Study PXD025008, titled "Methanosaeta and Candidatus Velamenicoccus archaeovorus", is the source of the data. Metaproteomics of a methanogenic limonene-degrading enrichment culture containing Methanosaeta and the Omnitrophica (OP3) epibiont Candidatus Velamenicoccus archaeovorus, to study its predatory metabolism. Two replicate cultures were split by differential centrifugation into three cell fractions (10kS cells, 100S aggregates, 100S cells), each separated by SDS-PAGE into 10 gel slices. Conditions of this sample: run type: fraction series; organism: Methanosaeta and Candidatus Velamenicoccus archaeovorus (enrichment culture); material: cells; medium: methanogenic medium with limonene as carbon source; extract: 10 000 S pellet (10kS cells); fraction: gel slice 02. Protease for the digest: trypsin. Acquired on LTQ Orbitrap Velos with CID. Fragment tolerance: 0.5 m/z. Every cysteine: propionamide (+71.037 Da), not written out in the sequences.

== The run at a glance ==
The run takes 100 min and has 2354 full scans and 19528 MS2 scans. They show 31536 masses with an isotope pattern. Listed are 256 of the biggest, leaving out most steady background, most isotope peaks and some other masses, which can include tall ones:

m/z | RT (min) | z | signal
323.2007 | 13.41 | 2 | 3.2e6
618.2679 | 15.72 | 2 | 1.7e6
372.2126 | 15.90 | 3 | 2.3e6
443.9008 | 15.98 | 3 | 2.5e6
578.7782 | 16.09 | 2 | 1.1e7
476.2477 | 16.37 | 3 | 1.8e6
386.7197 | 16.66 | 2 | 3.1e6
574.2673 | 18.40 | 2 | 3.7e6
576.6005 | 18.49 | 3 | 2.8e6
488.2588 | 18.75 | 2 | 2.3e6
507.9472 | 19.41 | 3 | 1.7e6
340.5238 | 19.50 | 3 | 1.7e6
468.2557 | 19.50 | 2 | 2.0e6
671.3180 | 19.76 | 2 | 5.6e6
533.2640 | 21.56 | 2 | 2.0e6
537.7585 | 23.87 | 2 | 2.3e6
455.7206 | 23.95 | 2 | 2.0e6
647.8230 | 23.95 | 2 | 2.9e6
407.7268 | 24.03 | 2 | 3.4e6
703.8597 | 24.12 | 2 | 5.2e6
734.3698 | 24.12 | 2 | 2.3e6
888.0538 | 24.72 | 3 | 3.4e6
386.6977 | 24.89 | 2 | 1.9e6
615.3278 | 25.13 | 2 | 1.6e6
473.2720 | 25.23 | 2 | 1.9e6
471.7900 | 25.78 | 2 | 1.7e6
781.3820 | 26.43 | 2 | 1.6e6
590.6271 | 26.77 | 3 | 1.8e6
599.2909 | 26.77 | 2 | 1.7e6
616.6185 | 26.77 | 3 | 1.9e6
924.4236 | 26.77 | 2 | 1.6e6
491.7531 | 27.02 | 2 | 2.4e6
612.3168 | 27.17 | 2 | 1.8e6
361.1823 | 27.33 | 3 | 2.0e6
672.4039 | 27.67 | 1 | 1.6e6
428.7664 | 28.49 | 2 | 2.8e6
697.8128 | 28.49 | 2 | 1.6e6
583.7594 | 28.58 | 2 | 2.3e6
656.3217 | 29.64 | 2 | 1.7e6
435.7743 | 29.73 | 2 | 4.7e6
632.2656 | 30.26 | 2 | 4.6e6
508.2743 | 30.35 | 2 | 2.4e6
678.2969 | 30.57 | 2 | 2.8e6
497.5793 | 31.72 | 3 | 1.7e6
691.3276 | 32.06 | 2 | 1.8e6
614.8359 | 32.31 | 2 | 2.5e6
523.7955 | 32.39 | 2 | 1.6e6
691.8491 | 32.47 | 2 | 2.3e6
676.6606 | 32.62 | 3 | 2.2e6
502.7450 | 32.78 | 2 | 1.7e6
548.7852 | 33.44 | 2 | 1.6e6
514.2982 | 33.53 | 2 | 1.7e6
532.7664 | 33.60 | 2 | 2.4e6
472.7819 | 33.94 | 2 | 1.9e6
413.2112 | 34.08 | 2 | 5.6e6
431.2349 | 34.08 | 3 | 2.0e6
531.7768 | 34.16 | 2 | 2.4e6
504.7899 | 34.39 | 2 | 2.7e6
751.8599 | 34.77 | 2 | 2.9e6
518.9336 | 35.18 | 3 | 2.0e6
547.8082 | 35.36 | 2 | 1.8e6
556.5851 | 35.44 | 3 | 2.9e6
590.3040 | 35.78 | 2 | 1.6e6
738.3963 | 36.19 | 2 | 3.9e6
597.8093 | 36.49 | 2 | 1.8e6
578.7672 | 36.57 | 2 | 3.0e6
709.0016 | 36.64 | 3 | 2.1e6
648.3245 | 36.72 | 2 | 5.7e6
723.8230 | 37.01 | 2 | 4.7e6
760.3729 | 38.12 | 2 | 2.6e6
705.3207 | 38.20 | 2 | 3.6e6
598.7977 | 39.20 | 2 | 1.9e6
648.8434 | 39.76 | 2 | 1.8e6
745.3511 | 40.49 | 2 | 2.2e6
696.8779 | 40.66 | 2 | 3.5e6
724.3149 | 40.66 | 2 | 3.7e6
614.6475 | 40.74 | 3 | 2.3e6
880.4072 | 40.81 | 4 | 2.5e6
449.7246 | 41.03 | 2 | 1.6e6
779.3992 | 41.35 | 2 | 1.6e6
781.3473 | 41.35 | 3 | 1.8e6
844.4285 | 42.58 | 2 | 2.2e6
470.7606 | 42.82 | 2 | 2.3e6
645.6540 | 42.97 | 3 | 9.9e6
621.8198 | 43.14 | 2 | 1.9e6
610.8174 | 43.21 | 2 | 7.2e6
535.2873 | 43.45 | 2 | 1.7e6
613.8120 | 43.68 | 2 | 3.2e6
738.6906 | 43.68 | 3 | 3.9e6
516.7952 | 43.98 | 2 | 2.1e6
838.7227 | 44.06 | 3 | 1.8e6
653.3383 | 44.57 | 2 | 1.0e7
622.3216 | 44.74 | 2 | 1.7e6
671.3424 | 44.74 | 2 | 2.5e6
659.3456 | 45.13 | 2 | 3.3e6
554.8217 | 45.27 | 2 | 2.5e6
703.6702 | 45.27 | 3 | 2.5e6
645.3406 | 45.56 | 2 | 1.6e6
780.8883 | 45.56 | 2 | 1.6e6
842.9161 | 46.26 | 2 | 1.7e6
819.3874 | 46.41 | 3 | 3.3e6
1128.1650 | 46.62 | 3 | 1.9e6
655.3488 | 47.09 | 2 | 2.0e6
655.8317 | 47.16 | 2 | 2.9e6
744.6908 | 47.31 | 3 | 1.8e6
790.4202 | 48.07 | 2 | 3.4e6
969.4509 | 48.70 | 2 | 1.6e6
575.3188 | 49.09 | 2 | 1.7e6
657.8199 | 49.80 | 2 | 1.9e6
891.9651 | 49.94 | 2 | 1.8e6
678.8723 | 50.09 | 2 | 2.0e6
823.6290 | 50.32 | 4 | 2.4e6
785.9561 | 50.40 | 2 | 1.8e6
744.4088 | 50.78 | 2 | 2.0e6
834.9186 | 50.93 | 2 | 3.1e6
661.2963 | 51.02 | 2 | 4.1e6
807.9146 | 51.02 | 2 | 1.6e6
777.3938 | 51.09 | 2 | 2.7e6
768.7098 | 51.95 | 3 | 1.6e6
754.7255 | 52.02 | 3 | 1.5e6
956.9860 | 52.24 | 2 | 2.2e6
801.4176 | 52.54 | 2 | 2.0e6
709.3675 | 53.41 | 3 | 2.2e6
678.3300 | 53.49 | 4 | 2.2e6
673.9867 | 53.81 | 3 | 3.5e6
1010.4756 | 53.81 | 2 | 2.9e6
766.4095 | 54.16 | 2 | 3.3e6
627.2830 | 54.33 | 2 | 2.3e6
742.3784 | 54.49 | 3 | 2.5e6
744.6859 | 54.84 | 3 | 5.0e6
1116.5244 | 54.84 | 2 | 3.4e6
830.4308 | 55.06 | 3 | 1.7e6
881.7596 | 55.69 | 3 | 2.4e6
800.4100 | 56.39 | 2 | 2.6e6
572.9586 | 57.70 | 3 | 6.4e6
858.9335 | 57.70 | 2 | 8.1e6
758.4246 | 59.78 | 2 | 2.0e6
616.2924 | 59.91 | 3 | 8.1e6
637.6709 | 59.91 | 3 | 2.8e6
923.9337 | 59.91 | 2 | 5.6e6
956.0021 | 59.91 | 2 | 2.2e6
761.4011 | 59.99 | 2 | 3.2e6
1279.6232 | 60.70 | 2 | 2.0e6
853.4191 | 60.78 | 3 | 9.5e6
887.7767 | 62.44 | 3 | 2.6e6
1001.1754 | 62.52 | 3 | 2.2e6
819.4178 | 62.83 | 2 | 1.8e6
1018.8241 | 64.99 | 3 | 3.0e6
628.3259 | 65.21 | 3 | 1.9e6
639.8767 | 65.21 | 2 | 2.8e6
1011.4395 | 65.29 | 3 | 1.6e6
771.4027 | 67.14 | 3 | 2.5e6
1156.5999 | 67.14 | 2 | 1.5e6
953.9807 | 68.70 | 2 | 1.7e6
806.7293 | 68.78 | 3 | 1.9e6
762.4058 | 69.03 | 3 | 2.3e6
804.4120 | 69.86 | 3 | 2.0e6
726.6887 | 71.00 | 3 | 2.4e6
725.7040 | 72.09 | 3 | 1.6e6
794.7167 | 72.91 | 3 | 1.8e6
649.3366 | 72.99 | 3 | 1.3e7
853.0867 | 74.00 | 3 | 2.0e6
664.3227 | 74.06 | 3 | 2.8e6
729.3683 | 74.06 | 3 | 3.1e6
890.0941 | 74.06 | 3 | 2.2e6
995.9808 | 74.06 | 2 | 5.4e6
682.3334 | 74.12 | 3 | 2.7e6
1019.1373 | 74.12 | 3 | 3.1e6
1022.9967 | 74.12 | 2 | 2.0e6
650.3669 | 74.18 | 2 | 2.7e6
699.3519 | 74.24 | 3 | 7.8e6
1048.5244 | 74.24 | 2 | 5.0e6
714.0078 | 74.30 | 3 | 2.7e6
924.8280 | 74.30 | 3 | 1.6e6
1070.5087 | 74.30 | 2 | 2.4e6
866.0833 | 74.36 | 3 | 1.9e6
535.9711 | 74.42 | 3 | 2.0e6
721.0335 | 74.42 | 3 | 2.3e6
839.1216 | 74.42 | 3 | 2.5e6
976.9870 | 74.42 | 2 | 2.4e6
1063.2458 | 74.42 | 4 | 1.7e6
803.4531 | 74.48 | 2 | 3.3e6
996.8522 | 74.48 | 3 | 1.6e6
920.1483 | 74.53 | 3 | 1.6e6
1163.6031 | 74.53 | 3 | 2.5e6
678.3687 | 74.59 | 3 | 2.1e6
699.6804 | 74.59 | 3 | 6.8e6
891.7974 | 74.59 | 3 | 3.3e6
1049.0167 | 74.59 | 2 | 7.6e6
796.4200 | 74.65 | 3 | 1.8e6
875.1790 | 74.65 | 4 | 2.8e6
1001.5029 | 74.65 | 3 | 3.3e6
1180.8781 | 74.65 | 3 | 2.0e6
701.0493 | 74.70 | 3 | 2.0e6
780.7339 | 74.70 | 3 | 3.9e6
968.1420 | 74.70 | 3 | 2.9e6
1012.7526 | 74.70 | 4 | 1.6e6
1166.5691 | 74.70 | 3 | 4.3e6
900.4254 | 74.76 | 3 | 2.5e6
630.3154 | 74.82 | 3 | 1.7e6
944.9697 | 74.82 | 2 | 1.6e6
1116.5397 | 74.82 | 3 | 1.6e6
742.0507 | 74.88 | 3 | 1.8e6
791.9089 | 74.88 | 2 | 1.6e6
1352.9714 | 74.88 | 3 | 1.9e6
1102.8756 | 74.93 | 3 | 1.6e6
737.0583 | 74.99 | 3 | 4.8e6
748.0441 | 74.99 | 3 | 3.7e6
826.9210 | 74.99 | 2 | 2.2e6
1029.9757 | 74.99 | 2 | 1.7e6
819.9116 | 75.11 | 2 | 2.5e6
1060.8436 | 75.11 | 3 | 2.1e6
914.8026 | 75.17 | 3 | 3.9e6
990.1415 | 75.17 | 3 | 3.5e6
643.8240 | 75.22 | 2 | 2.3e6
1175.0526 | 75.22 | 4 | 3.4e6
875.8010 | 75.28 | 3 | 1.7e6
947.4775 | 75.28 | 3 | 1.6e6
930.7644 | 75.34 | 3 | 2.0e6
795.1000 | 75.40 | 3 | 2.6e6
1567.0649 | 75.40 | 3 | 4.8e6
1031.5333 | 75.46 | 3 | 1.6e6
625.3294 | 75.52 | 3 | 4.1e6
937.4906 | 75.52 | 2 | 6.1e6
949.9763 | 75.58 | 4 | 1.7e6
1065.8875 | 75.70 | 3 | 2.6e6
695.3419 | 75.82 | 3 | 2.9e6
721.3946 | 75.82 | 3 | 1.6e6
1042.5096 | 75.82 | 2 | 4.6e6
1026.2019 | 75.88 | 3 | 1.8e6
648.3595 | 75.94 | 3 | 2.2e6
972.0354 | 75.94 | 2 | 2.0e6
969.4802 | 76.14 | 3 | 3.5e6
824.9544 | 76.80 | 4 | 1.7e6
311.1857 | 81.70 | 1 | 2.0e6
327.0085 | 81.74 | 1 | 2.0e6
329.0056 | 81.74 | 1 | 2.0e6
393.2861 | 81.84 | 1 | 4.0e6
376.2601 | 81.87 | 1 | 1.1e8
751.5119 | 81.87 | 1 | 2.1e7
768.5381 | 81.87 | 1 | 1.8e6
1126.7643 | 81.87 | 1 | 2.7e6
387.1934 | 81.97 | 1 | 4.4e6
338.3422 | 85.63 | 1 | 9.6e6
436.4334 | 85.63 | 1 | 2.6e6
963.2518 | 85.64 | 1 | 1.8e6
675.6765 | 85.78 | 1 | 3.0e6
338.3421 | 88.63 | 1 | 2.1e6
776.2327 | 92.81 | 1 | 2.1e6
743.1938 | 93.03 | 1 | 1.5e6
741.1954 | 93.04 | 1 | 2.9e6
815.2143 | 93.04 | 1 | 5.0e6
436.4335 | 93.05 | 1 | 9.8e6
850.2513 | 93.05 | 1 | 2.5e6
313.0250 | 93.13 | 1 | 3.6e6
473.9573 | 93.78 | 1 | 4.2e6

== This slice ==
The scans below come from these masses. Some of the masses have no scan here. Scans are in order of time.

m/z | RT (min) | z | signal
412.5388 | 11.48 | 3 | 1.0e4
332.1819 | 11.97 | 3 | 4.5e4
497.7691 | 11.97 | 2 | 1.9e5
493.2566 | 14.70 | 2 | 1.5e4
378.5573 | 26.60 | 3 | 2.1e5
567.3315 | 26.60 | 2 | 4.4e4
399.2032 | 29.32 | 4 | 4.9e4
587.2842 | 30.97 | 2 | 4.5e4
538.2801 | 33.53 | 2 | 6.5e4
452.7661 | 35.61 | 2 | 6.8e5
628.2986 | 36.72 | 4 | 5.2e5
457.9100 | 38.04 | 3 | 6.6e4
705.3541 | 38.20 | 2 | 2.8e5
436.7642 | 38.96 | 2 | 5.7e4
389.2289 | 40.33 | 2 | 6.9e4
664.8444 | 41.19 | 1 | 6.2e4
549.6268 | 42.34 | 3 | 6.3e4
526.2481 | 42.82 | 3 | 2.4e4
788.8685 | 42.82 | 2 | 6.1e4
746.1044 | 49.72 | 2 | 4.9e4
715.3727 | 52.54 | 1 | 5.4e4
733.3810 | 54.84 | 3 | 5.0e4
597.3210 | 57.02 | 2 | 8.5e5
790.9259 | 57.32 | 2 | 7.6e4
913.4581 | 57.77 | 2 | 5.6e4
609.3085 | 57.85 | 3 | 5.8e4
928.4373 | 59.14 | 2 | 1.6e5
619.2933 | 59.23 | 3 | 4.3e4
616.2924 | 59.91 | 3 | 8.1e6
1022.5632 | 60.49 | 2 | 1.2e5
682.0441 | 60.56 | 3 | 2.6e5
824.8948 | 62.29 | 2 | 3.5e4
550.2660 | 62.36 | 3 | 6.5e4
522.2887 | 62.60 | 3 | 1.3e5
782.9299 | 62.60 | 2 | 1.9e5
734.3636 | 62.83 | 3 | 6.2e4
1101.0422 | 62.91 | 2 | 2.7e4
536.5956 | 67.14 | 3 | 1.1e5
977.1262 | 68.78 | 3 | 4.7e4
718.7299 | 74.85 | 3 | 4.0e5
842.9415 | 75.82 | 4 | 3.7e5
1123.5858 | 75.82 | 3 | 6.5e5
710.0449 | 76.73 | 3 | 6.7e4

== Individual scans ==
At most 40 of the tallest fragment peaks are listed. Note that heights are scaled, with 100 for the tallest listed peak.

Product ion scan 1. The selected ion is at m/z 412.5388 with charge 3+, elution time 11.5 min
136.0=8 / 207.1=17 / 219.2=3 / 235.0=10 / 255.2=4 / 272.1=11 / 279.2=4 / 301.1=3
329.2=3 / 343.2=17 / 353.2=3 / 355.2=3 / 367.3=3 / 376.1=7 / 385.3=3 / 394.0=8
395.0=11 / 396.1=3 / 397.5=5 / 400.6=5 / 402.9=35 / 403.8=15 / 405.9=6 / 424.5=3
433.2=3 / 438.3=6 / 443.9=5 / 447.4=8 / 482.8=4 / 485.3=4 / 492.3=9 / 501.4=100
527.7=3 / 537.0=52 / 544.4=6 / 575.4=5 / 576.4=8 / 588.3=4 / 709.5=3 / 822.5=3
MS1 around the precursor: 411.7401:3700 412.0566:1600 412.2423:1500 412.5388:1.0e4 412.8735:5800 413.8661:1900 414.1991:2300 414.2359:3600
Matched peaks: [(136.0, "imm Y"), (207.1, "a2+"), (235.0, "b2+"), (255.2, "y2-NH3+"), (272.1, "y2+"), (329.2, "y7++"), (343.2, "y3+"), (376.1, "b7++"), (402.9, "b8-H2O++"), (443.9, "y9++"), (447.4, "b9++"), (482.8, "b10++"), (485.3, "y5+"), (492.3, "y10-H2O++"), (501.4, "y10++"), (537.0, "y11++")]
Interpretation: YADKTGDAAAPR - 99%

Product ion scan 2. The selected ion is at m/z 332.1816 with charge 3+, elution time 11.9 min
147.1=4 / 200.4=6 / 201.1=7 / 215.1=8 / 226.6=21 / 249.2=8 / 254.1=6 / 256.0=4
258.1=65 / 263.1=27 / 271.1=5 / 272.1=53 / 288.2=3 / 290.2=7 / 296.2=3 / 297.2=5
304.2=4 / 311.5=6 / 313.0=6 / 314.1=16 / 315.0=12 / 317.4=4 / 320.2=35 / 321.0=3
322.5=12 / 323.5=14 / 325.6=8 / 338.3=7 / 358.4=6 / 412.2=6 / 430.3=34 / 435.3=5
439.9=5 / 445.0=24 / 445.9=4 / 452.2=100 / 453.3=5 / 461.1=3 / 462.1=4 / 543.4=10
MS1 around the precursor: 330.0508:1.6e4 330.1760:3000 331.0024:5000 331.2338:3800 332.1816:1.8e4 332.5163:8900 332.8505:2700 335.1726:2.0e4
Matched peaks: [(226.6, "y3++"), (263.1, "b5-H2O++"), (272.1, "b5++"), (320.2, "y2-H2O+ or b6-H2O++"), (338.3, "y2+"), (412.2, "b4-H2O+"), (430.3, "b4+"), (452.2, "y3+"), (453.3, "y3+ isotope"), (543.4, "b5+")]
Interpretation: KAETINYR - 95%

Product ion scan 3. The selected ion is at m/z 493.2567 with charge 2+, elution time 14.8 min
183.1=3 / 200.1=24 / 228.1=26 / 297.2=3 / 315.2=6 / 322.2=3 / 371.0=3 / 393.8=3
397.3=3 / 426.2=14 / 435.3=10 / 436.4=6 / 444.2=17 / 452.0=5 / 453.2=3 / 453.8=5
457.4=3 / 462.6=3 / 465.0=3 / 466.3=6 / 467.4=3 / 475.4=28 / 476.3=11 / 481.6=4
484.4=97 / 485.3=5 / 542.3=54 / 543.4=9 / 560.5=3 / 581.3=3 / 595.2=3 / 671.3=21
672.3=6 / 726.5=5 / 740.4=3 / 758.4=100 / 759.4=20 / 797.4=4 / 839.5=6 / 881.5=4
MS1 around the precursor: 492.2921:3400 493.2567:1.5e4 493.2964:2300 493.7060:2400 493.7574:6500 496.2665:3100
Matched peaks: [(200.1, "a2+"), (228.1, "b2+"), (297.2, "b3-H2O+"), (315.2, "b3+"), (426.2, "b4-H2O+"), (444.2, "b4+"), (484.4, "p-H2O++"), (542.3, "y5+"), (543.4, "y5+ isotope"), (595.2, "b6-NH3+"), (671.3, "y6+"), (672.3, "y6+ isotope"), (740.4, "y7-H2O+"), (758.4, "y7+"), (759.4, "y7+ isotope")]
Interpretation: NLSEPAAQR - 99%

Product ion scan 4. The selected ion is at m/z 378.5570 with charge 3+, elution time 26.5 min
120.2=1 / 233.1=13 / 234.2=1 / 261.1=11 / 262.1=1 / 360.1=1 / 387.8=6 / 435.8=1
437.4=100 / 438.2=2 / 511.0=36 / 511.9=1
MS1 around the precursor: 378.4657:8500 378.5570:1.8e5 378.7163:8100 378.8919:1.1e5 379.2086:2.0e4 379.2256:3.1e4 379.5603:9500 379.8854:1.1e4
Matched peaks: [(233.1, "a2+"), (261.1, "b2+"), (387.8, "y7++"), (437.4, "y8++"), (511.0, "y9++")]
Interpretation: IFVGKEEIAK - 90%

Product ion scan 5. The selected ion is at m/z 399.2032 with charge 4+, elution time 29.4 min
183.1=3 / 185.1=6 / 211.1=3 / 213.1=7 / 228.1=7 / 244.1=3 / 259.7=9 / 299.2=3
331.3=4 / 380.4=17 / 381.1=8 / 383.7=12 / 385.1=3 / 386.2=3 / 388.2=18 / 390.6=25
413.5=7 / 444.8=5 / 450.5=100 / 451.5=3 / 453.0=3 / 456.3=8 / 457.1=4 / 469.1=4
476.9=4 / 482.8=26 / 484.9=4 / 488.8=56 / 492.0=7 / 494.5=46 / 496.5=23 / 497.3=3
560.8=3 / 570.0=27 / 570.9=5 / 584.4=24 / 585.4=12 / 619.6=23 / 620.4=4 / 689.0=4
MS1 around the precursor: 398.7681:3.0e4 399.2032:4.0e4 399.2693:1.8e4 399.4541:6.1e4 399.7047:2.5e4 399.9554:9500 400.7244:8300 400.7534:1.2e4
Matched peaks: [(211.1, "b2-NH3+"), (228.1, "b2+"), (380.4, "y9+++"), (388.2, "y6++"), (450.5, "y11-H2O+++"), (456.3, "b4+"), (494.5, "y12+++"), (496.5, "y8++"), (570.0, "y9++"), (619.6, "y10++")]
Interpretation: LNEVFSEKESHFK - 99%

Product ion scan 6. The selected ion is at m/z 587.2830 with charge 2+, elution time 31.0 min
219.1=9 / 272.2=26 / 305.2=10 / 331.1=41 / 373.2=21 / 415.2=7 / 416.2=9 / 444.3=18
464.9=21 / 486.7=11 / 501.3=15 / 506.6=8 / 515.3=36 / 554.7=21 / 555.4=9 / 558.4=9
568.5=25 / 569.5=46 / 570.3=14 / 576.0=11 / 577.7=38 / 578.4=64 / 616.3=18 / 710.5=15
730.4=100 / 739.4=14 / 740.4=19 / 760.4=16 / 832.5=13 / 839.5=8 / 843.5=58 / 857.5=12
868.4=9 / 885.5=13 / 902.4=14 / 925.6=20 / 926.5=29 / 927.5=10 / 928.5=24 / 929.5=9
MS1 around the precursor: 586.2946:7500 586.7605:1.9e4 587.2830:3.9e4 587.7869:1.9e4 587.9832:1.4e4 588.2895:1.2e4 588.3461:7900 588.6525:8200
Matched peaks: [(272.2, "y2+"), (331.1, "b3+"), (373.2, "y3+"), (416.2, "a4+"), (444.3, "b4+"), (501.3, "y4+"), (506.6, "y8-H2O++"), (515.3, "y8++"), (558.4, "b5+"), (578.4, "p-H2O++"), (616.3, "y5+"), (730.4, "y6+"), (843.5, "y7+"), (885.5, "b8-NH3+"), (902.4, "b8+")]
Interpretation: SGWINDQTPR - 99%

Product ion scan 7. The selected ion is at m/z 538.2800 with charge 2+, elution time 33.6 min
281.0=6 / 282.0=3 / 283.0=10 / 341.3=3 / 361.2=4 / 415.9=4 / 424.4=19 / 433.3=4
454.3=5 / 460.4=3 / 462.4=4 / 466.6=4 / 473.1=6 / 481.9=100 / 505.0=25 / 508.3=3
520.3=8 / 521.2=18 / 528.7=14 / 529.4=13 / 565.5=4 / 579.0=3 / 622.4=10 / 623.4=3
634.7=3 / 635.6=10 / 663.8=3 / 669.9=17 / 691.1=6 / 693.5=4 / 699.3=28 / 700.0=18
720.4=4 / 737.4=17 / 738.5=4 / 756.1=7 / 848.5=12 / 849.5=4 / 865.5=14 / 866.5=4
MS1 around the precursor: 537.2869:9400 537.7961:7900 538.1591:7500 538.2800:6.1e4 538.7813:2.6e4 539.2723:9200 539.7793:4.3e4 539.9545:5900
Matched peaks: [(361.2, "y3+"), (424.4, "y8-H2O++"), (433.3, "y8++"), (454.3, "b4+"), (481.9, "y9++"), (508.3, "y4+"), (622.4, "y6+"), (623.4, "y6+ isotope"), (720.4, "y7-NH3+"), (737.4, "y7+"), (738.5, "y7+ isotope"), (848.5, "y8-NH3+"), (849.5, "y8-NH3+ isotope"), (865.5, "y8+"), (866.5, "y8+ isotope")]
Interpretation: LPQDGGFSVR - 99%

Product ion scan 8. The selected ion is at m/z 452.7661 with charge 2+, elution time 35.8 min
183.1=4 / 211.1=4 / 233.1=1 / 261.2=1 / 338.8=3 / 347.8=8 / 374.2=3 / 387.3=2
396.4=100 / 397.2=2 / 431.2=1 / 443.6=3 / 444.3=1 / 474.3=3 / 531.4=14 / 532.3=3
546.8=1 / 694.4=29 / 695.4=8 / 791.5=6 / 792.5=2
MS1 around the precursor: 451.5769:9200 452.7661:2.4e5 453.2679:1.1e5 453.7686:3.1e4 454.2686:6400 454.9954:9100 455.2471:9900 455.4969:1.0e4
Matched peaks: [(183.1, "a2+"), (211.1, "b2+"), (338.8, "y6-H2O++"), (347.8, "y6++"), (374.2, "b3+"), (387.3, "y3+"), (396.4, "y7++"), (431.2, "b4+"), (474.3, "y4+"), (531.4, "y5+"), (532.3, "y5+ isotope"), (694.4, "y6+"), (695.4, "y6+ isotope"), (791.5, "y7+"), (792.5, "y7+ isotope")]
Interpretation: LPYGSVLR - 99%

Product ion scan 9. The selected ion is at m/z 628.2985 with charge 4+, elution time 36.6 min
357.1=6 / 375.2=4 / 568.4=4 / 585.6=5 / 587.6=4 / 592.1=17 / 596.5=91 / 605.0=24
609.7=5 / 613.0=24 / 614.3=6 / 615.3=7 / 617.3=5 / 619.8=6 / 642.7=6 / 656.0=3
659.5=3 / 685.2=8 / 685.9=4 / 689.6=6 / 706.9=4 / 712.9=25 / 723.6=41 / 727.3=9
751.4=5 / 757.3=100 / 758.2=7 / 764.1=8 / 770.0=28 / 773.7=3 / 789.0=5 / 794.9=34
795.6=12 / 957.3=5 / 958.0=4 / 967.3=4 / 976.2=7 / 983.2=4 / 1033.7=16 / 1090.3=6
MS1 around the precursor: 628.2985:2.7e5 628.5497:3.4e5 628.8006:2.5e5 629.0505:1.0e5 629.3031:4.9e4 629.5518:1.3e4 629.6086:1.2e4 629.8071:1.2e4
Matched peaks: nothing assigned
Interpretation: unknown

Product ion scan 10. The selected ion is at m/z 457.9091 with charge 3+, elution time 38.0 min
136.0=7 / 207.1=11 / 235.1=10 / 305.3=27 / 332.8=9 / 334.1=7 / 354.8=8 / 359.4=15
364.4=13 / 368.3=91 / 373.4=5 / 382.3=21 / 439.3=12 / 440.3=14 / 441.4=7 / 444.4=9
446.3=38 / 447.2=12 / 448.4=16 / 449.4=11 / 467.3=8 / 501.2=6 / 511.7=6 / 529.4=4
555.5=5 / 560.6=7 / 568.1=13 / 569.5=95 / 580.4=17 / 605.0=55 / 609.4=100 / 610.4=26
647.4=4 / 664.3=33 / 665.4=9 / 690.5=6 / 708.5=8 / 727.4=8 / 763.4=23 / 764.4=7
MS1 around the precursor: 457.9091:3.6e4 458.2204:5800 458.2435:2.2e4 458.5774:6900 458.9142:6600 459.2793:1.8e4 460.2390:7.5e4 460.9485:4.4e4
Matched peaks: [(207.1, "a2+"), (235.1, "b2+"), (305.3, "y5++"), (332.8, "b6++"), (354.8, "y6++"), (359.4, "y3+"), (373.4, "b7-H2O++"), (382.3, "b7++"), (446.3, "y4+"), (447.2, "y4+ isotope"), (511.7, "y9++"), (569.5, "y10++"), (605.0, "y11++"), (609.4, "y5+"), (610.4, "y5+ isotope"), (647.4, "b6-NH3+"), (664.3, "b6+"), (665.4, "b6+ isotope"), (690.5, "y6-H2O+"), (708.5, "y6+"), (763.4, "b7+"), (764.4, "b7+ isotope")]
Interpretation: YADKDAVYSLVK - 99%

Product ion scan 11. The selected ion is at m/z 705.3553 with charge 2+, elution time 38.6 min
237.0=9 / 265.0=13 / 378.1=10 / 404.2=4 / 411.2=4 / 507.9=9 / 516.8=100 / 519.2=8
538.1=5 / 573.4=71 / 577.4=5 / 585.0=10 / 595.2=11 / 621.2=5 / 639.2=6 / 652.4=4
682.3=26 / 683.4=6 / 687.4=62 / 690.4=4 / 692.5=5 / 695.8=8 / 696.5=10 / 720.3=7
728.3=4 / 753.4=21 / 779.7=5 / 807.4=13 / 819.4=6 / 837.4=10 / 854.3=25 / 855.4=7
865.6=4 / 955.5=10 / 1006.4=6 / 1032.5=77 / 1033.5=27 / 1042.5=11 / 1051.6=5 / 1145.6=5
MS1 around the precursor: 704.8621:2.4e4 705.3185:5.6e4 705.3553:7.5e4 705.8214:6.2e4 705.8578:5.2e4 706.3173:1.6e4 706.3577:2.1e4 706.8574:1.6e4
Matched peaks: [(237.0, "a2+"), (265.0, "b2+"), (378.1, "b3+"), (404.2, "y8++"), (507.9, "y10-H2O++"), (516.8, "y10++"), (573.4, "y6+"), (690.4, "b6+"), (696.5, "p-H2O++"), (720.3, "y7+"), (807.4, "y8+"), (819.4, "b7-H2O+"), (837.4, "b7+"), (1032.5, "y10+"), (1033.5, "y10+ isotope"), (1145.6, "y11+")]
Interpretation: TYLPQSFPSGQGK - 90%

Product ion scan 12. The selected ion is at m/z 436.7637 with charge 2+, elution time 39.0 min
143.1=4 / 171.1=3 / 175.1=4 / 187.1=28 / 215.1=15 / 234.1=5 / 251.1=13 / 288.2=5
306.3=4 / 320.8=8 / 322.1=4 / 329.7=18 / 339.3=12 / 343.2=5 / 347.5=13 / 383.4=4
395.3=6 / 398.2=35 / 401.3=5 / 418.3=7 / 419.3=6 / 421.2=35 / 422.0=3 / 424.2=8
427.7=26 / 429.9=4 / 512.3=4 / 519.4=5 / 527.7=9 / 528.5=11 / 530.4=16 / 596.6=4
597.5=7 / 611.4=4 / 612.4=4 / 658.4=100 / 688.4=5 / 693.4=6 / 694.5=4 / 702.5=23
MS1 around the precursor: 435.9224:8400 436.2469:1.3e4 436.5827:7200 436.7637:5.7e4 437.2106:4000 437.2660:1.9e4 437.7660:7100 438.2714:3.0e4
Matched peaks: [(175.1, "y1+"), (187.1, "a2+"), (215.1, "b2+"), (288.2, "y2+"), (320.8, "y5-H2O++"), (329.7, "y5++"), (343.2, "b3+"), (401.3, "y3+"), (427.7, "p-H2O++"), (512.3, "y4-H2O+"), (530.4, "y4+"), (658.4, "y5+")]
Interpretation: TIQELLR - 85% or anything else - 15%

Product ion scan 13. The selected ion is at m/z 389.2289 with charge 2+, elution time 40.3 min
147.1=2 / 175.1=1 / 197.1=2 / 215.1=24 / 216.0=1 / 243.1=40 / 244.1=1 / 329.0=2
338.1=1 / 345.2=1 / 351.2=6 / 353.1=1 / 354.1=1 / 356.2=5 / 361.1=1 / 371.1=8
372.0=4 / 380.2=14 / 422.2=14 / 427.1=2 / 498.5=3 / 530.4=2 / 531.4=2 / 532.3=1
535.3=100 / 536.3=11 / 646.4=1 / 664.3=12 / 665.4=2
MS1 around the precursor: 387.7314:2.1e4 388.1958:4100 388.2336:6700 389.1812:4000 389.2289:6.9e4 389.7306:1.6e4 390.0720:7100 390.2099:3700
Matched peaks: [(147.1, "y1+"), (215.1, "a2+"), (243.1, "b2+"), (351.2, "y3+"), (356.2, "b3+"), (380.2, "p-H2O++"), (422.2, "y4+"), (535.3, "y5+"), (536.3, "y5+ isotope"), (664.3, "y6+"), (665.4, "y6+ isotope")]
Interpretation: LEIAGFK - 99%

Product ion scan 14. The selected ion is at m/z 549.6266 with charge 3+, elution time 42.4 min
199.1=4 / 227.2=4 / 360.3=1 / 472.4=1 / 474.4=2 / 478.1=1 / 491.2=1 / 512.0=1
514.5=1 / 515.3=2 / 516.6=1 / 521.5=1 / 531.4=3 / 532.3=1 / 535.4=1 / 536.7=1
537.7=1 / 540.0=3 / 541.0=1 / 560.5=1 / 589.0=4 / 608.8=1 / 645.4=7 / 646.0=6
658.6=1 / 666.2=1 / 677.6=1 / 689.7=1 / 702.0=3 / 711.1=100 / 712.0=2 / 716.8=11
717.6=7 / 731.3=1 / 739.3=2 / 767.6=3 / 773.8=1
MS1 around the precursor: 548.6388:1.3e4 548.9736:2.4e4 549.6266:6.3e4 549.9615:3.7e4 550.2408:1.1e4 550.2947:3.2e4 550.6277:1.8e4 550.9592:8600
Matched peaks: [(227.2, "b2+"), (531.4, "y10++"), (589.0, "y11++"), (645.4, "y12++"), (702.0, "y13-H2O++"), (711.1, "y13++"), (767.6, "y14++")]
Interpretation: LIMIDKDEESIAAAK - 99%

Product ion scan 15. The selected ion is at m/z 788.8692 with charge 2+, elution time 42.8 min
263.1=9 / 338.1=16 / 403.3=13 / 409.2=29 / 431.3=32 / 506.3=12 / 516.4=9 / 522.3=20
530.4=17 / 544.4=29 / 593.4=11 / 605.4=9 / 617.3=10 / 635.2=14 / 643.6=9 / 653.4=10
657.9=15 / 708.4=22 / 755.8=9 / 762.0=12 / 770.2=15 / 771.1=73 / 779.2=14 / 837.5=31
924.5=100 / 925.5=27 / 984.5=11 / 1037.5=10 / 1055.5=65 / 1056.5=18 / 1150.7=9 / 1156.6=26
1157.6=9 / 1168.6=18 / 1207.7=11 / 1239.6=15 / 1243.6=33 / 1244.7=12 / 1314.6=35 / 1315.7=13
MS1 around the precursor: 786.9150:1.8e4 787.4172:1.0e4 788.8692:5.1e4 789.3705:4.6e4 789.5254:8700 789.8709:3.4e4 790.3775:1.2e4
Matched peaks: [(263.1, "b2+"), (338.1, "y2+"), (403.3, "b4-H2O+"), (409.2, "y3+"), (522.3, "b5+ or y4+"), (593.4, "y5+"), (635.2, "b6-H2O+"), (653.4, "b6+"), (657.9, "y12++"), (708.4, "y6+"), (837.5, "y7+"), (924.5, "y8+"), (925.5, "y8+ isotope"), (984.5, "b9+"), (1037.5, "b10-H2O+ or y9-H2O+"), (1055.5, "y9+"), (1056.5, "y9+ isotope"), (1156.6, "y10+"), (1157.6, "y10+ isotope"), (1168.6, "b11+"), (1239.6, "b12+"), (1243.6, "y11+"), (1244.7, "y11+ isotope"), (1314.6, "y12+"), (1315.7, "y12+ isotope")]
Interpretation: VYASTMSEDALAYR - 99%

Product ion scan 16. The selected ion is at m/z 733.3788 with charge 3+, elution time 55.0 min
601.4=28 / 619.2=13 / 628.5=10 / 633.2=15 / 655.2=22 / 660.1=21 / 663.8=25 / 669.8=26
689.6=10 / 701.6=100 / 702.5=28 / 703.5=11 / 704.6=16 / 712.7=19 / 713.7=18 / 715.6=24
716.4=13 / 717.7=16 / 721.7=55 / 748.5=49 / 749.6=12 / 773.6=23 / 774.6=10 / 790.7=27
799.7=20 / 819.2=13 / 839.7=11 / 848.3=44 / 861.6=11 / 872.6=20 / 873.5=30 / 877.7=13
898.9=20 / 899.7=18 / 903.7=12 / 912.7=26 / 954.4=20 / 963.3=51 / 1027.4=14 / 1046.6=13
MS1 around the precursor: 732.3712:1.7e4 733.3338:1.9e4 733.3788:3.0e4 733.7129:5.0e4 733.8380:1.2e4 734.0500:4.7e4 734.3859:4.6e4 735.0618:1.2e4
Matched peaks: [(601.4, "y6+"), (619.2, "b6+"), (628.5, "b12++"), (633.2, "y13++"), (689.6, "y14++"), (704.6, "b14-H2O++ or y21+++"), (773.6, "y8+"), (774.6, "y8+ isotope"), (790.7, "y16++ or b16-H2O++"), (799.7, "b16++"), (848.3, "y17++"), (872.6, "y9+"), (877.7, "b18++"), (912.7, "y18++"), (963.3, "y19++")]
Interpretation: SGETEDTTIAHIAVATGVGQIK - 99%

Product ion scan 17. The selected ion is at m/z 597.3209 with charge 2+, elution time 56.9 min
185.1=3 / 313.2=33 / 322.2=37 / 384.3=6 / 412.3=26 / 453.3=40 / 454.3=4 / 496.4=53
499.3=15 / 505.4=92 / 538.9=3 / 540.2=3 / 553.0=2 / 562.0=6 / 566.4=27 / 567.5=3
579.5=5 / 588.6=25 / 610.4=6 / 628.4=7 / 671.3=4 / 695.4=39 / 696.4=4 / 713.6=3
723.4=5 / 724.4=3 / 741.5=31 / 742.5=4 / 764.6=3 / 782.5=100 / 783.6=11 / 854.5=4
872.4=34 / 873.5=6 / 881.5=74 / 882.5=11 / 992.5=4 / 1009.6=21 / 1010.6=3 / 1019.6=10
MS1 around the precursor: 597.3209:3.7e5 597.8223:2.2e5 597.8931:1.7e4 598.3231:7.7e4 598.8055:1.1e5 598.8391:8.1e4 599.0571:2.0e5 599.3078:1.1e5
Matched peaks: [(185.1, "b2+"), (313.2, "b3+"), (322.2, "y2+"), (384.3, "a4+"), (412.3, "b4+"), (453.3, "y3+"), (454.3, "y3+ isotope"), (499.3, "b5+"), (505.4, "y8++"), (553.0, "y9-H2O++"), (562.0, "y9++"), (566.4, "y4+"), (567.5, "y4+ isotope"), (588.6, "p-H2O++"), (610.4, "b6-H2O+"), (628.4, "b6+"), (695.4, "y5+"), (696.4, "y5+ isotope"), (713.6, "a7+"), (723.4, "b7-H2O+"), (741.5, "b7+"), (742.5, "b7+ isotope"), (782.5, "y6+"), (783.6, "y6+ isotope"), (854.5, "b8-H2O+"), (872.4, "b8+"), (873.5, "b8+ isotope"), (881.5, "y7+"), (882.5, "y7+ isotope"), (992.5, "y8-NH3+"), (1009.6, "y8+"), (1010.6, "y8+ isotope"), (1019.6, "b9+")]
Interpretation: ALQVSELMFR - 99%

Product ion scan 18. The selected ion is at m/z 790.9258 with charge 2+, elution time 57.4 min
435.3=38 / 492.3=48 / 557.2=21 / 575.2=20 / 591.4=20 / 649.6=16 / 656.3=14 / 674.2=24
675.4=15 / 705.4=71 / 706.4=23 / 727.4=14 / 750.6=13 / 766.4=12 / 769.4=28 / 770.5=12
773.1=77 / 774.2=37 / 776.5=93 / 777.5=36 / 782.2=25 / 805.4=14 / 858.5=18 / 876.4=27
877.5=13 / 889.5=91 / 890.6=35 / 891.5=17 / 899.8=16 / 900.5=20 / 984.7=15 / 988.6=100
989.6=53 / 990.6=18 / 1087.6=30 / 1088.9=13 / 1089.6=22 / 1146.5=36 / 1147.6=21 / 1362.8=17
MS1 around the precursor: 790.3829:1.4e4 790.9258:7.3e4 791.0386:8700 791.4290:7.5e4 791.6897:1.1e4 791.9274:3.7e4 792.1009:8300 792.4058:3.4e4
Matched peaks: [(435.3, "y3+"), (492.3, "y4+"), (575.2, "b6-H2O+"), (591.4, "y5+"), (705.4, "y6+"), (706.4, "y6+ isotope"), (776.5, "y7+"), (777.5, "y7+ isotope"), (782.2, "p-H2O++"), (805.4, "b8+"), (858.5, "b9-H2O+"), (876.4, "b9+"), (877.5, "b9+ isotope"), (889.5, "y8+"), (890.6, "y8+ isotope"), (988.6, "y9+"), (989.6, "y9+ isotope"), (1087.6, "y10+"), (1089.6, "b11+"), (1146.5, "b12+"), (1147.6, "b12+ isotope"), (1362.8, "y13+")]
Interpretation: AM[+15.9949]SSTVVLANVGFLR - 99%

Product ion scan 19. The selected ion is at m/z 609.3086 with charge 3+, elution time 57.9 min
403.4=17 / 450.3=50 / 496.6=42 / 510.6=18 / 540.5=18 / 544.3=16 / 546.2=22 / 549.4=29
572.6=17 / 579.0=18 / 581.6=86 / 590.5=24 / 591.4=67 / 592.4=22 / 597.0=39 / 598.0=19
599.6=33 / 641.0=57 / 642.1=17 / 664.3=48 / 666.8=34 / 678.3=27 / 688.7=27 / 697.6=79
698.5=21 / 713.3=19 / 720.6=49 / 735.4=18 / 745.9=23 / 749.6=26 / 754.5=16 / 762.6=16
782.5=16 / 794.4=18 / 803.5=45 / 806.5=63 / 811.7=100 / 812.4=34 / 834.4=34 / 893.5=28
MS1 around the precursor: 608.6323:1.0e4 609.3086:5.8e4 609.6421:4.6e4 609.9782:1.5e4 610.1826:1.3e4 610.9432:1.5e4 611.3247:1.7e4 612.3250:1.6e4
Matched peaks: [(450.3, "y3+"), (496.6, "y9++"), (546.2, "y10++"), (549.4, "y4+"), (581.6, "y11++"), (664.3, "b7+"), (666.8, "y13++"), (678.3, "y5+"), (735.4, "b8+"), (745.9, "y15++"), (749.6, "y6+"), (762.6, "b16++"), (803.5, "y16++"), (806.5, "y7+"), (834.4, "b9+"), (893.5, "y8+")]
Interpretation: GYDSAGIAVVSGAEVFQR - 99%

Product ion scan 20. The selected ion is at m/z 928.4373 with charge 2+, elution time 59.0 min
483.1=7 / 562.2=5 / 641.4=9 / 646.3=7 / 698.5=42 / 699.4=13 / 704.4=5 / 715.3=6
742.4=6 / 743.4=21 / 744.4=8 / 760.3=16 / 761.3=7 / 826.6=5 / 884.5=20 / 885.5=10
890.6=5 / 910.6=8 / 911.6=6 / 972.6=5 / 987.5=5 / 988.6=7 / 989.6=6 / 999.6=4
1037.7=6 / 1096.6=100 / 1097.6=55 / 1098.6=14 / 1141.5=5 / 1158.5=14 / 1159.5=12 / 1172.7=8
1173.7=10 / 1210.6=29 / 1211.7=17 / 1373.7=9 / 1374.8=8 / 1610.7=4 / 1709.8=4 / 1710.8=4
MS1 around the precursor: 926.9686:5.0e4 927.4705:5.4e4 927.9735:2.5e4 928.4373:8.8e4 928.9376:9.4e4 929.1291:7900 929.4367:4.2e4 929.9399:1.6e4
Matched peaks: [(483.1, "b4+"), (641.4, "y6+"), (646.3, "b5+"), (698.5, "y7+"), (699.4, "y7+ isotope"), (742.4, "b6-H2O+"), (743.4, "b6-NH3+"), (744.4, "b6-NH3+ isotope"), (760.3, "b6+"), (761.3, "b6+ isotope"), (826.6, "y14++"), (884.5, "y8+"), (885.5, "y8+ isotope"), (972.6, "b8+"), (999.6, "y9+"), (1096.6, "y10+"), (1097.6, "y10+ isotope"), (1141.5, "b9-NH3+"), (1158.5, "b9+"), (1159.5, "b9+ isotope"), (1210.6, "y11+"), (1211.7, "y11+ isotope"), (1373.7, "y12+"), (1374.8, "y12+ isotope"), (1610.7, "b14+"), (1709.8, "b15+"), (1710.8, "b15+ isotope")]
Interpretation: FGYDYNPDWGPQGIVK - 99%

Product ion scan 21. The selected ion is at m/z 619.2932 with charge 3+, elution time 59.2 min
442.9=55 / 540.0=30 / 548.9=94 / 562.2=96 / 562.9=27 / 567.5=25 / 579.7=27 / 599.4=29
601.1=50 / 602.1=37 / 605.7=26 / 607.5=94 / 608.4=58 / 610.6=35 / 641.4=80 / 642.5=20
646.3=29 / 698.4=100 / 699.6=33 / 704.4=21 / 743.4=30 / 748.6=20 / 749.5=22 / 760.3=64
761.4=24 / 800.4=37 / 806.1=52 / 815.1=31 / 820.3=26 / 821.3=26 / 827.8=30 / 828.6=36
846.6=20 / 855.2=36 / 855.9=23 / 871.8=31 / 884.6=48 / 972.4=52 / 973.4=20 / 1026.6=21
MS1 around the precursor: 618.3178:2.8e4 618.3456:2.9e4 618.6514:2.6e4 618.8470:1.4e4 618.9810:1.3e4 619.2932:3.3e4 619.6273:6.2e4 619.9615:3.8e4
The same neutral mass as scan 20, in a different charge state and at about the same time. Shared peaks include that scan's b5+, b6+, b8+, y6+, y7+ and y8+.
Matched peaks: [(442.9, "y8++"), (540.0, "y10-H2O++"), (548.9, "y10++"), (579.7, "b9++"), (599.4, "b10-H2O++"), (605.7, "y11++"), (641.4, "y6+"), (642.5, "y6+ isotope"), (646.3, "b5+"), (698.4, "y7+"), (699.6, "y7+ isotope"), (749.5, "b13++"), (760.3, "b6+"), (761.4, "b6+ isotope"), (806.1, "b14++"), (846.6, "b15-H2O++ or y15-NH3++"), (855.2, "y15++ or b15++"), (884.6, "y8+"), (972.4, "b8+"), (973.4, "b8+ isotope")]
Interpretation: FGYDYNPDWGPQGIVK - 90%

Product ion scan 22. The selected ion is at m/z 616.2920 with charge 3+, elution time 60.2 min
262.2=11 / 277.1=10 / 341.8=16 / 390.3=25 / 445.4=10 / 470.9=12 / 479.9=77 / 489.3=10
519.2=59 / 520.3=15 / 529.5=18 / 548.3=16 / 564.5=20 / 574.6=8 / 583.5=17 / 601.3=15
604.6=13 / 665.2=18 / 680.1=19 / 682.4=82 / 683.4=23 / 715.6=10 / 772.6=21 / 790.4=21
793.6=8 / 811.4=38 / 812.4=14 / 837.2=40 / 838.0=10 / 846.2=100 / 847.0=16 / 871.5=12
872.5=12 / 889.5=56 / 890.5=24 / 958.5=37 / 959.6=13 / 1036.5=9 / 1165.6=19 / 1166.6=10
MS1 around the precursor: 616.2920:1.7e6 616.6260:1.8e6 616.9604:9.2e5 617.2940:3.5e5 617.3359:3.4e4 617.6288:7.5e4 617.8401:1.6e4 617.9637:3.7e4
Matched peaks: nothing assigned
Interpretation: unassigned

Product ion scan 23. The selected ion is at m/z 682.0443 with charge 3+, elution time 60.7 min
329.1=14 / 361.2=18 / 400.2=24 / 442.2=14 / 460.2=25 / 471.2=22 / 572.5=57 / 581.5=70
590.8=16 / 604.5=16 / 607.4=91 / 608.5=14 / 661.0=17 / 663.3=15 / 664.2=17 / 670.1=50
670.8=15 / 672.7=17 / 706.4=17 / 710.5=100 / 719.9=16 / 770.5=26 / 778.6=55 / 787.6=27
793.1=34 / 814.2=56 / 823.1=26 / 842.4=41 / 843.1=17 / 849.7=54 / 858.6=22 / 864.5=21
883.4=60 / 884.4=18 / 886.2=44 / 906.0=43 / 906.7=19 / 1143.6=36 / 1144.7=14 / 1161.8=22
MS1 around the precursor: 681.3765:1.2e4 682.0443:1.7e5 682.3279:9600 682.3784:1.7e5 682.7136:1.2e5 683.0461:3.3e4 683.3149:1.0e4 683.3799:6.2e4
Matched peaks: [(329.1, "b3+"), (361.2, "y3+"), (400.2, "b4+"), (442.2, "y4-H2O+ or b9++"), (460.2, "y4+"), (471.2, "b5+"), (581.5, "y11++"), (590.8, "b12++"), (607.4, "y5+"), (608.5, "y5+ isotope"), (661.0, "b14-H2O++"), (670.1, "b14++"), (706.4, "y6+"), (710.5, "b15-H2O++"), (770.5, "b8+"), (787.6, "y15++"), (793.1, "b16++"), (823.1, "y16++"), (842.4, "b17++"), (858.6, "y17++"), (864.5, "y8+"), (883.4, "b9+"), (884.4, "b9+ isotope"), (886.2, "b18++"), (1161.8, "y11+")]
Interpretation: SQLAAGQNLPLSGTVFVSVR - 99%

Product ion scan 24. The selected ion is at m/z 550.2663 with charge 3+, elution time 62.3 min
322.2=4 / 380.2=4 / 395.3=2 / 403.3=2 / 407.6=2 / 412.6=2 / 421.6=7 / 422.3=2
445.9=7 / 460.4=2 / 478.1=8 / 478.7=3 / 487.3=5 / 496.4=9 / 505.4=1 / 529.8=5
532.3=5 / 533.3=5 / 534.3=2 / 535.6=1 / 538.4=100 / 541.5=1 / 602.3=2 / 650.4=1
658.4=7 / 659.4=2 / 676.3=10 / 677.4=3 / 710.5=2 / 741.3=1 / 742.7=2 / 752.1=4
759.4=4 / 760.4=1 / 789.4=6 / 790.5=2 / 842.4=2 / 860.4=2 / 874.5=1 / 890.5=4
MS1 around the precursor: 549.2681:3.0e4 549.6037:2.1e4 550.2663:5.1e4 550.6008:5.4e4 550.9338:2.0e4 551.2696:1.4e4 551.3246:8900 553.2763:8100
Matched peaks: [(380.2, "b6++"), (395.3, "y6++"), (445.9, "y7++"), (496.4, "y8++"), (676.3, "y5+"), (677.4, "y5+ isotope"), (752.1, "b12++"), (759.4, "b6+"), (760.4, "b6+ isotope"), (789.4, "y6+"), (790.5, "y6+ isotope"), (860.4, "b7+"), (890.5, "y7+")]
Interpretation: HYDEITTIDDLWK - 99%

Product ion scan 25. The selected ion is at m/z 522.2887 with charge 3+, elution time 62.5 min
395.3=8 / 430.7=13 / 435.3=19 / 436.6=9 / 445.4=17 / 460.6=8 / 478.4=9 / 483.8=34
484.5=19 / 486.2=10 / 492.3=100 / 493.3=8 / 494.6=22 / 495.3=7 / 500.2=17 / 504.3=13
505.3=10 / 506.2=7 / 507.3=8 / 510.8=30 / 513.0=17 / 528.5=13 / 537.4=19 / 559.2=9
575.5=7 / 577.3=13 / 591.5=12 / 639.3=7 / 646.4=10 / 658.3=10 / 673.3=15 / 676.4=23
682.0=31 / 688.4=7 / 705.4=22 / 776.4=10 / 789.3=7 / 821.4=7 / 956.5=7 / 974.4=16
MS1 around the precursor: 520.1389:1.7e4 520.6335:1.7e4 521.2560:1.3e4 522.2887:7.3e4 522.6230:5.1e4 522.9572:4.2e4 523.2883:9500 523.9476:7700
Against scan 18, the neutral mass is about 15.99 Da lighter. The peaks in common include scan 18's y3+, y4+, y5+, y6+ and y7+. Moved by the same mass: that scan's b8+ to 789.3.
Matched peaks: [(395.3, "b8++"), (430.7, "b9++"), (435.3, "y3+"), (445.4, "y8++"), (492.3, "y4+"), (493.3, "y4+ isotope"), (528.5, "b11-H2O++"), (537.4, "b11++"), (559.2, "b6-H2O+"), (577.3, "b6+"), (591.5, "y5+"), (639.3, "b13++"), (658.3, "b7-H2O+"), (676.4, "b7+"), (682.0, "y13++"), (688.4, "y6-NH3+"), (705.4, "y6+"), (776.4, "y7+"), (789.3, "b8+"), (956.5, "b10-H2O+"), (974.4, "b10+")]
Interpretation: AMSSTVVLANVGFLR - 99%

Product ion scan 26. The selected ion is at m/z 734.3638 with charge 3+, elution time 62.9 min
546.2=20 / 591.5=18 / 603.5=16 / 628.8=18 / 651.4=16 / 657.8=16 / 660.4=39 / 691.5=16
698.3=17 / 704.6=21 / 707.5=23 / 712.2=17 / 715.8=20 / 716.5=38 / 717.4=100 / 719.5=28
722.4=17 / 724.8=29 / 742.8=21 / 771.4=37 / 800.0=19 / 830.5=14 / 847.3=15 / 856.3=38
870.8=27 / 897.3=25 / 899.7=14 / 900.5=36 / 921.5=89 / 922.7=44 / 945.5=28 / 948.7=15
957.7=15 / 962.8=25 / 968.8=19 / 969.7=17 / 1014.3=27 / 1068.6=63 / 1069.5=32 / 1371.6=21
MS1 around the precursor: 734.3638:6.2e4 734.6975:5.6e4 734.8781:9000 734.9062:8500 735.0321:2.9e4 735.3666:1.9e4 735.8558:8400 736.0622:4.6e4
Matched peaks: [(603.5, "y5+"), (628.8, "b12++"), (651.4, "y12++"), (660.4, "y6+"), (698.3, "b7-H2O+"), (716.5, "b7+"), (717.4, "y7+"), (742.8, "b14++"), (771.4, "b15++"), (800.0, "b16++"), (830.5, "y8+"), (900.5, "b9+"), (945.5, "y9+"), (948.7, "b19-H2O++"), (957.7, "b19++"), (1014.3, "b20++"), (1371.6, "b13+")]
Interpretation: AGVTEEEAIENIDIGGPSMLR - 90%

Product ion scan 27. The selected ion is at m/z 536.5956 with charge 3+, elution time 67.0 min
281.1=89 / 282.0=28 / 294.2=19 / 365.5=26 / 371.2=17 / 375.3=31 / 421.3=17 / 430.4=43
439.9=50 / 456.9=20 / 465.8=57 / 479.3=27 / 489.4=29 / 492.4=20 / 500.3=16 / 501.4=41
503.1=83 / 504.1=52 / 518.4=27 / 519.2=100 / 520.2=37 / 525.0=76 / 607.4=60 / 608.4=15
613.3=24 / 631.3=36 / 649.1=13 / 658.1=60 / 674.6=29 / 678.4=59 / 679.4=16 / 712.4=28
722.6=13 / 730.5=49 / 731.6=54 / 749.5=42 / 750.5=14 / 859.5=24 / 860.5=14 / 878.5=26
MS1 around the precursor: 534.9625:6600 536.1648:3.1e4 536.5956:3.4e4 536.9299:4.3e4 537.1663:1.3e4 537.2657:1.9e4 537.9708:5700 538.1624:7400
Matched peaks: [(294.2, "y2+"), (371.2, "b3-H2O+"), (375.3, "y7++"), (421.3, "b7-H2O++"), (430.4, "b7++"), (439.9, "y8++"), (456.9, "b8-H2O++"), (465.8, "b8++"), (479.3, "y4+"), (489.4, "y9++"), (492.4, "b9-H2O++"), (500.3, "b4-H2O+"), (501.4, "b9++"), (518.4, "b4+"), (607.4, "y5+"), (608.4, "y5+ isotope"), (613.3, "b5-H2O+ or b11-H2O++"), (631.3, "b5+"), (649.1, "b12-H2O++"), (658.1, "b12++"), (674.6, "y12++"), (678.4, "y6+"), (679.4, "y6+ isotope"), (712.4, "b6-H2O+"), (722.6, "b13-H2O++"), (730.5, "b6+"), (731.6, "b13++"), (749.5, "y7+"), (750.5, "y7+ isotope"), (859.5, "b7+"), (860.5, "b7+ isotope"), (878.5, "y8+")]
Interpretation: EMQELVEAAQNAFK - 99%

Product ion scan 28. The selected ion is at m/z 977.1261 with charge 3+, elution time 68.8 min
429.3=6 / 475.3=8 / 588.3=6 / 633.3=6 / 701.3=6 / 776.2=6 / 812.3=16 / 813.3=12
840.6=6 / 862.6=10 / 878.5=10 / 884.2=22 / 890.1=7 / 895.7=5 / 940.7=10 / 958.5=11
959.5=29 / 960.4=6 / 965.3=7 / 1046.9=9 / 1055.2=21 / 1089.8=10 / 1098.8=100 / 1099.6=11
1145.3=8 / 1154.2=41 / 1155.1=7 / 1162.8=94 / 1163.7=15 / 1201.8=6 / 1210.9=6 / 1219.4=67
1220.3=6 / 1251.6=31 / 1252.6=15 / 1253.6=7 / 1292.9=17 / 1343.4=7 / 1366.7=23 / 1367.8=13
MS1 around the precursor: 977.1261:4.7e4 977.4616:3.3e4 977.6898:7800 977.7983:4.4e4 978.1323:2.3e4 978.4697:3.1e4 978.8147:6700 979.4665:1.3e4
Matched peaks: [(588.3, "b5-H2O+"), (776.2, "y13++"), (840.6, "y14++"), (884.2, "y15++"), (940.7, "y16++ or b17++"), (1055.2, "y18++"), (1089.8, "y19-H2O++ or y19-NH3++"), (1098.8, "y19++"), (1162.8, "y20++"), (1219.4, "y21++"), (1292.9, "y22++"), (1343.4, "y23++")]
Interpretation: EDTFLQSQTLSELSNDAERENFIDK - 90%

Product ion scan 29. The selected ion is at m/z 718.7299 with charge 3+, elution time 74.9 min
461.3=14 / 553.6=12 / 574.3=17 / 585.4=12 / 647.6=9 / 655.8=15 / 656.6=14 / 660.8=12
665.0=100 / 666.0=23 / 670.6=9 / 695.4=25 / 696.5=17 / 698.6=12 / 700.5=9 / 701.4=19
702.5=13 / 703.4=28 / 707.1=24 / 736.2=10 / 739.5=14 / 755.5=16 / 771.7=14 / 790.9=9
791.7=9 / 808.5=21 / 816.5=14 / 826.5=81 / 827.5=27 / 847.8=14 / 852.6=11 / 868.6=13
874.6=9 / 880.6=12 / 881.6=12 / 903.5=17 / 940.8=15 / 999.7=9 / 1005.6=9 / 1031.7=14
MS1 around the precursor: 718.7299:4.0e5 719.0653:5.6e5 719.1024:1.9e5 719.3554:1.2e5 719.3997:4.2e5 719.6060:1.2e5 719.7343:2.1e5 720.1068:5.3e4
Matched peaks: [(461.3, "y3+"), (574.3, "y4+"), (665.0, "y11++"), (695.4, "b7-H2O+"), (703.4, "y5+"), (790.9, "b15++"), (808.5, "b8-H2O+"), (816.5, "y6+"), (826.5, "b8+"), (827.5, "b8+ isotope"), (903.5, "y7+"), (940.8, "b17++"), (1031.7, "y8+")]
Interpretation: TGAQELLLPSLQSIELWQK - 90%

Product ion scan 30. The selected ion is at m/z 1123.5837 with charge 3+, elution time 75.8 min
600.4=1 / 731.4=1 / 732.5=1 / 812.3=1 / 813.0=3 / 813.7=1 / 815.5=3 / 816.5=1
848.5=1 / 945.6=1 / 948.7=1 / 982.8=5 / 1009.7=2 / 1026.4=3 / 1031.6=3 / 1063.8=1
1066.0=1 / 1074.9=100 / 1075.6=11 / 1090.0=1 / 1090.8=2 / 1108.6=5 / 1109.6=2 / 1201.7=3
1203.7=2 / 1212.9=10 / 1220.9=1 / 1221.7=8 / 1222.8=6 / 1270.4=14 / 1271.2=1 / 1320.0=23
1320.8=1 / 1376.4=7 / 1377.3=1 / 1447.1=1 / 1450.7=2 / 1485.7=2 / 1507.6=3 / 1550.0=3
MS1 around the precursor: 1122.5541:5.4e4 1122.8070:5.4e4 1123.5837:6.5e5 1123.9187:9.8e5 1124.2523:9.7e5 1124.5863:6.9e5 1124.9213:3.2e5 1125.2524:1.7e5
Matched peaks: [(813.0, "y15++"), (815.5, "y7+"), (816.5, "y7+ isotope"), (945.6, "b8+"), (982.8, "y18++"), (1031.6, "y9+"), (1074.9, "y20++"), (1108.6, "b9+"), (1109.6, "b9+ isotope"), (1201.7, "y11+"), (1212.9, "y22++"), (1221.7, "b10+"), (1222.8, "b10+ isotope"), (1270.4, "y23++"), (1320.0, "y24++"), (1376.4, "y25++"), (1507.6, "y27++")]
Interpretation: ELLDFIVDYLPSPLERPAVAVTDAQTDQPR - 99%

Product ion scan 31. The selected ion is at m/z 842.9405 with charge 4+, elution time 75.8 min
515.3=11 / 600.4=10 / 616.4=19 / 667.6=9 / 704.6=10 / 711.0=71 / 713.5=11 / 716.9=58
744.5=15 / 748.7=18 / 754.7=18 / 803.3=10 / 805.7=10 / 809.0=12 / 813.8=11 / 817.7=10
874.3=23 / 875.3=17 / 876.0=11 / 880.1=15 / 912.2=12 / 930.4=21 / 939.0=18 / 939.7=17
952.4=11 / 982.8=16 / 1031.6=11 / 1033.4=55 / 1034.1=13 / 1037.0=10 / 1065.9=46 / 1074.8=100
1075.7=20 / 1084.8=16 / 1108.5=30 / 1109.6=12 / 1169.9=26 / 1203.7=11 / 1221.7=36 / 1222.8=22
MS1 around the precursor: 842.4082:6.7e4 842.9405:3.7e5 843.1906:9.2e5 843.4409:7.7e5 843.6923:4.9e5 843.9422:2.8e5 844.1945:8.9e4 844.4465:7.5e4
The same neutral mass as scan 30, at another charge and at about the same time. The peaks in common include scan 30's b9+, b10+, y9+, y18++ and y20++.
Matched peaks: [(515.3, "y4+"), (600.4, "b5-H2O+"), (616.4, "y5+"), (713.5, "b6-H2O+"), (716.9, "y20+++"), (744.5, "y6+"), (754.7, "y21+++"), (930.4, "y8+"), (982.8, "y18++"), (1031.6, "y9+"), (1074.8, "y20++"), (1084.8, "b19++"), (1108.5, "b9+"), (1109.6, "b9+ isotope"), (1169.9, "b21++"), (1203.7, "b10-H2O+ or y22-H2O++"), (1221.7, "b10+"), (1222.8, "b10+ isotope")]
Interpretation: ELLDFIVDYLPSPLERPAVAVTDAQTDQPR - 90%

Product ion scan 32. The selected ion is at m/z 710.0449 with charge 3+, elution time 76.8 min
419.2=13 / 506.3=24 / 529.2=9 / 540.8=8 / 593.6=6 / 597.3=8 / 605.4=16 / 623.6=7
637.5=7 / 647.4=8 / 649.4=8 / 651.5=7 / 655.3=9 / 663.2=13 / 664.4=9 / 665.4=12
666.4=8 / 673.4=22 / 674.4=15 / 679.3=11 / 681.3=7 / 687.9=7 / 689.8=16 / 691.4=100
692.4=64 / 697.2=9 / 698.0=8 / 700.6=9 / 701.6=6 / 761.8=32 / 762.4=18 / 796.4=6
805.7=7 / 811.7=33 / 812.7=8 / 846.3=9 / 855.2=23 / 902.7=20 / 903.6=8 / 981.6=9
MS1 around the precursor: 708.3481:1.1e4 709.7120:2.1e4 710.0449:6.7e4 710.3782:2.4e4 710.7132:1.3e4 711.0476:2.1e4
Matched peaks: [(419.2, "y3+"), (506.3, "y4+"), (529.2, "b5+"), (540.8, "b10++"), (605.4, "y5+"), (761.8, "b14++"), (811.7, "b15++"), (855.2, "b16++"), (902.7, "b17-H2O++"), (981.6, "b9+")]
Interpretation: TPQAMPELIVDEVVVSLMR as its M+1 isotope - 90%

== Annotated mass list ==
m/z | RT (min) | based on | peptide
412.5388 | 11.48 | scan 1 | YADKTGDAAAPR
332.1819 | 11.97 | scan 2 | KAETINYR
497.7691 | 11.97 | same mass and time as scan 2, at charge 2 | KAETINYR
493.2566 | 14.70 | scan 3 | NLSEPAAQR
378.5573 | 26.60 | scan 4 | IFVGKEEIAK
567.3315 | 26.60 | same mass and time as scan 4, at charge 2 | IFVGKEEIAK
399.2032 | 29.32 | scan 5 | LNEVFSEKESHFK
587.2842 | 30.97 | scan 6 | SGWINDQTPR
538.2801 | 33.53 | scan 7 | LPQDGGFSVR
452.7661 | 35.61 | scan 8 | LPYGSVLR
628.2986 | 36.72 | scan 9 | unlabelled
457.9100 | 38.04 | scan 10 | YADKDAVYSLVK
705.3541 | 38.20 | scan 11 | TYLPQSFPSGQGK
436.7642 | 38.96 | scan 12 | TIQELLR
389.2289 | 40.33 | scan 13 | LEIAGFK
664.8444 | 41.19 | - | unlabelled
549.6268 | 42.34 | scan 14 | LIMIDKDEESIAAAK
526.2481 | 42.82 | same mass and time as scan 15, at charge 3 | VYASTMSEDALAYR
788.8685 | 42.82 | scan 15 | VYASTMSEDALAYR
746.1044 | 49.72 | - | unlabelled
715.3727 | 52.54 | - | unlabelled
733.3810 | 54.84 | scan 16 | SGETEDTTIAHIAVATGVGQIK
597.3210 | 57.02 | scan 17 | ALQVSELMFR
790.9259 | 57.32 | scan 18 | AM[+15.9949]SSTVVLANVGFLR
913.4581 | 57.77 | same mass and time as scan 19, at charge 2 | GYDSAGIAVVSGAEVFQR
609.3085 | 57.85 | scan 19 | GYDSAGIAVVSGAEVFQR
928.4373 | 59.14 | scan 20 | FGYDYNPDWGPQGIVK
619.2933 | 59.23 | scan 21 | FGYDYNPDWGPQGIVK
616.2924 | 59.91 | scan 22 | unlabelled
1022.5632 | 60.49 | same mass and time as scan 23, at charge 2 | SQLAAGQNLPLSGTVFVSVR
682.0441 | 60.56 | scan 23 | SQLAAGQNLPLSGTVFVSVR
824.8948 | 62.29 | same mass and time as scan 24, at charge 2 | HYDEITTIDDLWK
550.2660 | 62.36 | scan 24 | HYDEITTIDDLWK
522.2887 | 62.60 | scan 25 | AMSSTVVLANVGFLR
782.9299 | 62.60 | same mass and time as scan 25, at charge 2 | AMSSTVVLANVGFLR
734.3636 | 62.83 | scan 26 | AGVTEEEAIENIDIGGPSMLR
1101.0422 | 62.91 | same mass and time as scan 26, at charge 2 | AGVTEEEAIENIDIGGPSMLR
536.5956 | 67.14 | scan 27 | EMQELVEAAQNAFK
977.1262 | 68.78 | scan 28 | EDTFLQSQTLSELSNDAERENFIDK
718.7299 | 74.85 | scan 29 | TGAQELLLPSLQSIELWQK
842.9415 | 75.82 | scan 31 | ELLDFIVDYLPSPLERPAVAVTDAQTDQPR
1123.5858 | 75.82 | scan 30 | ELLDFIVDYLPSPLERPAVAVTDAQTDQPR
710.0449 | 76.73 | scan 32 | TPQAMPELIVDEVVVSLMR as its M+1 isotope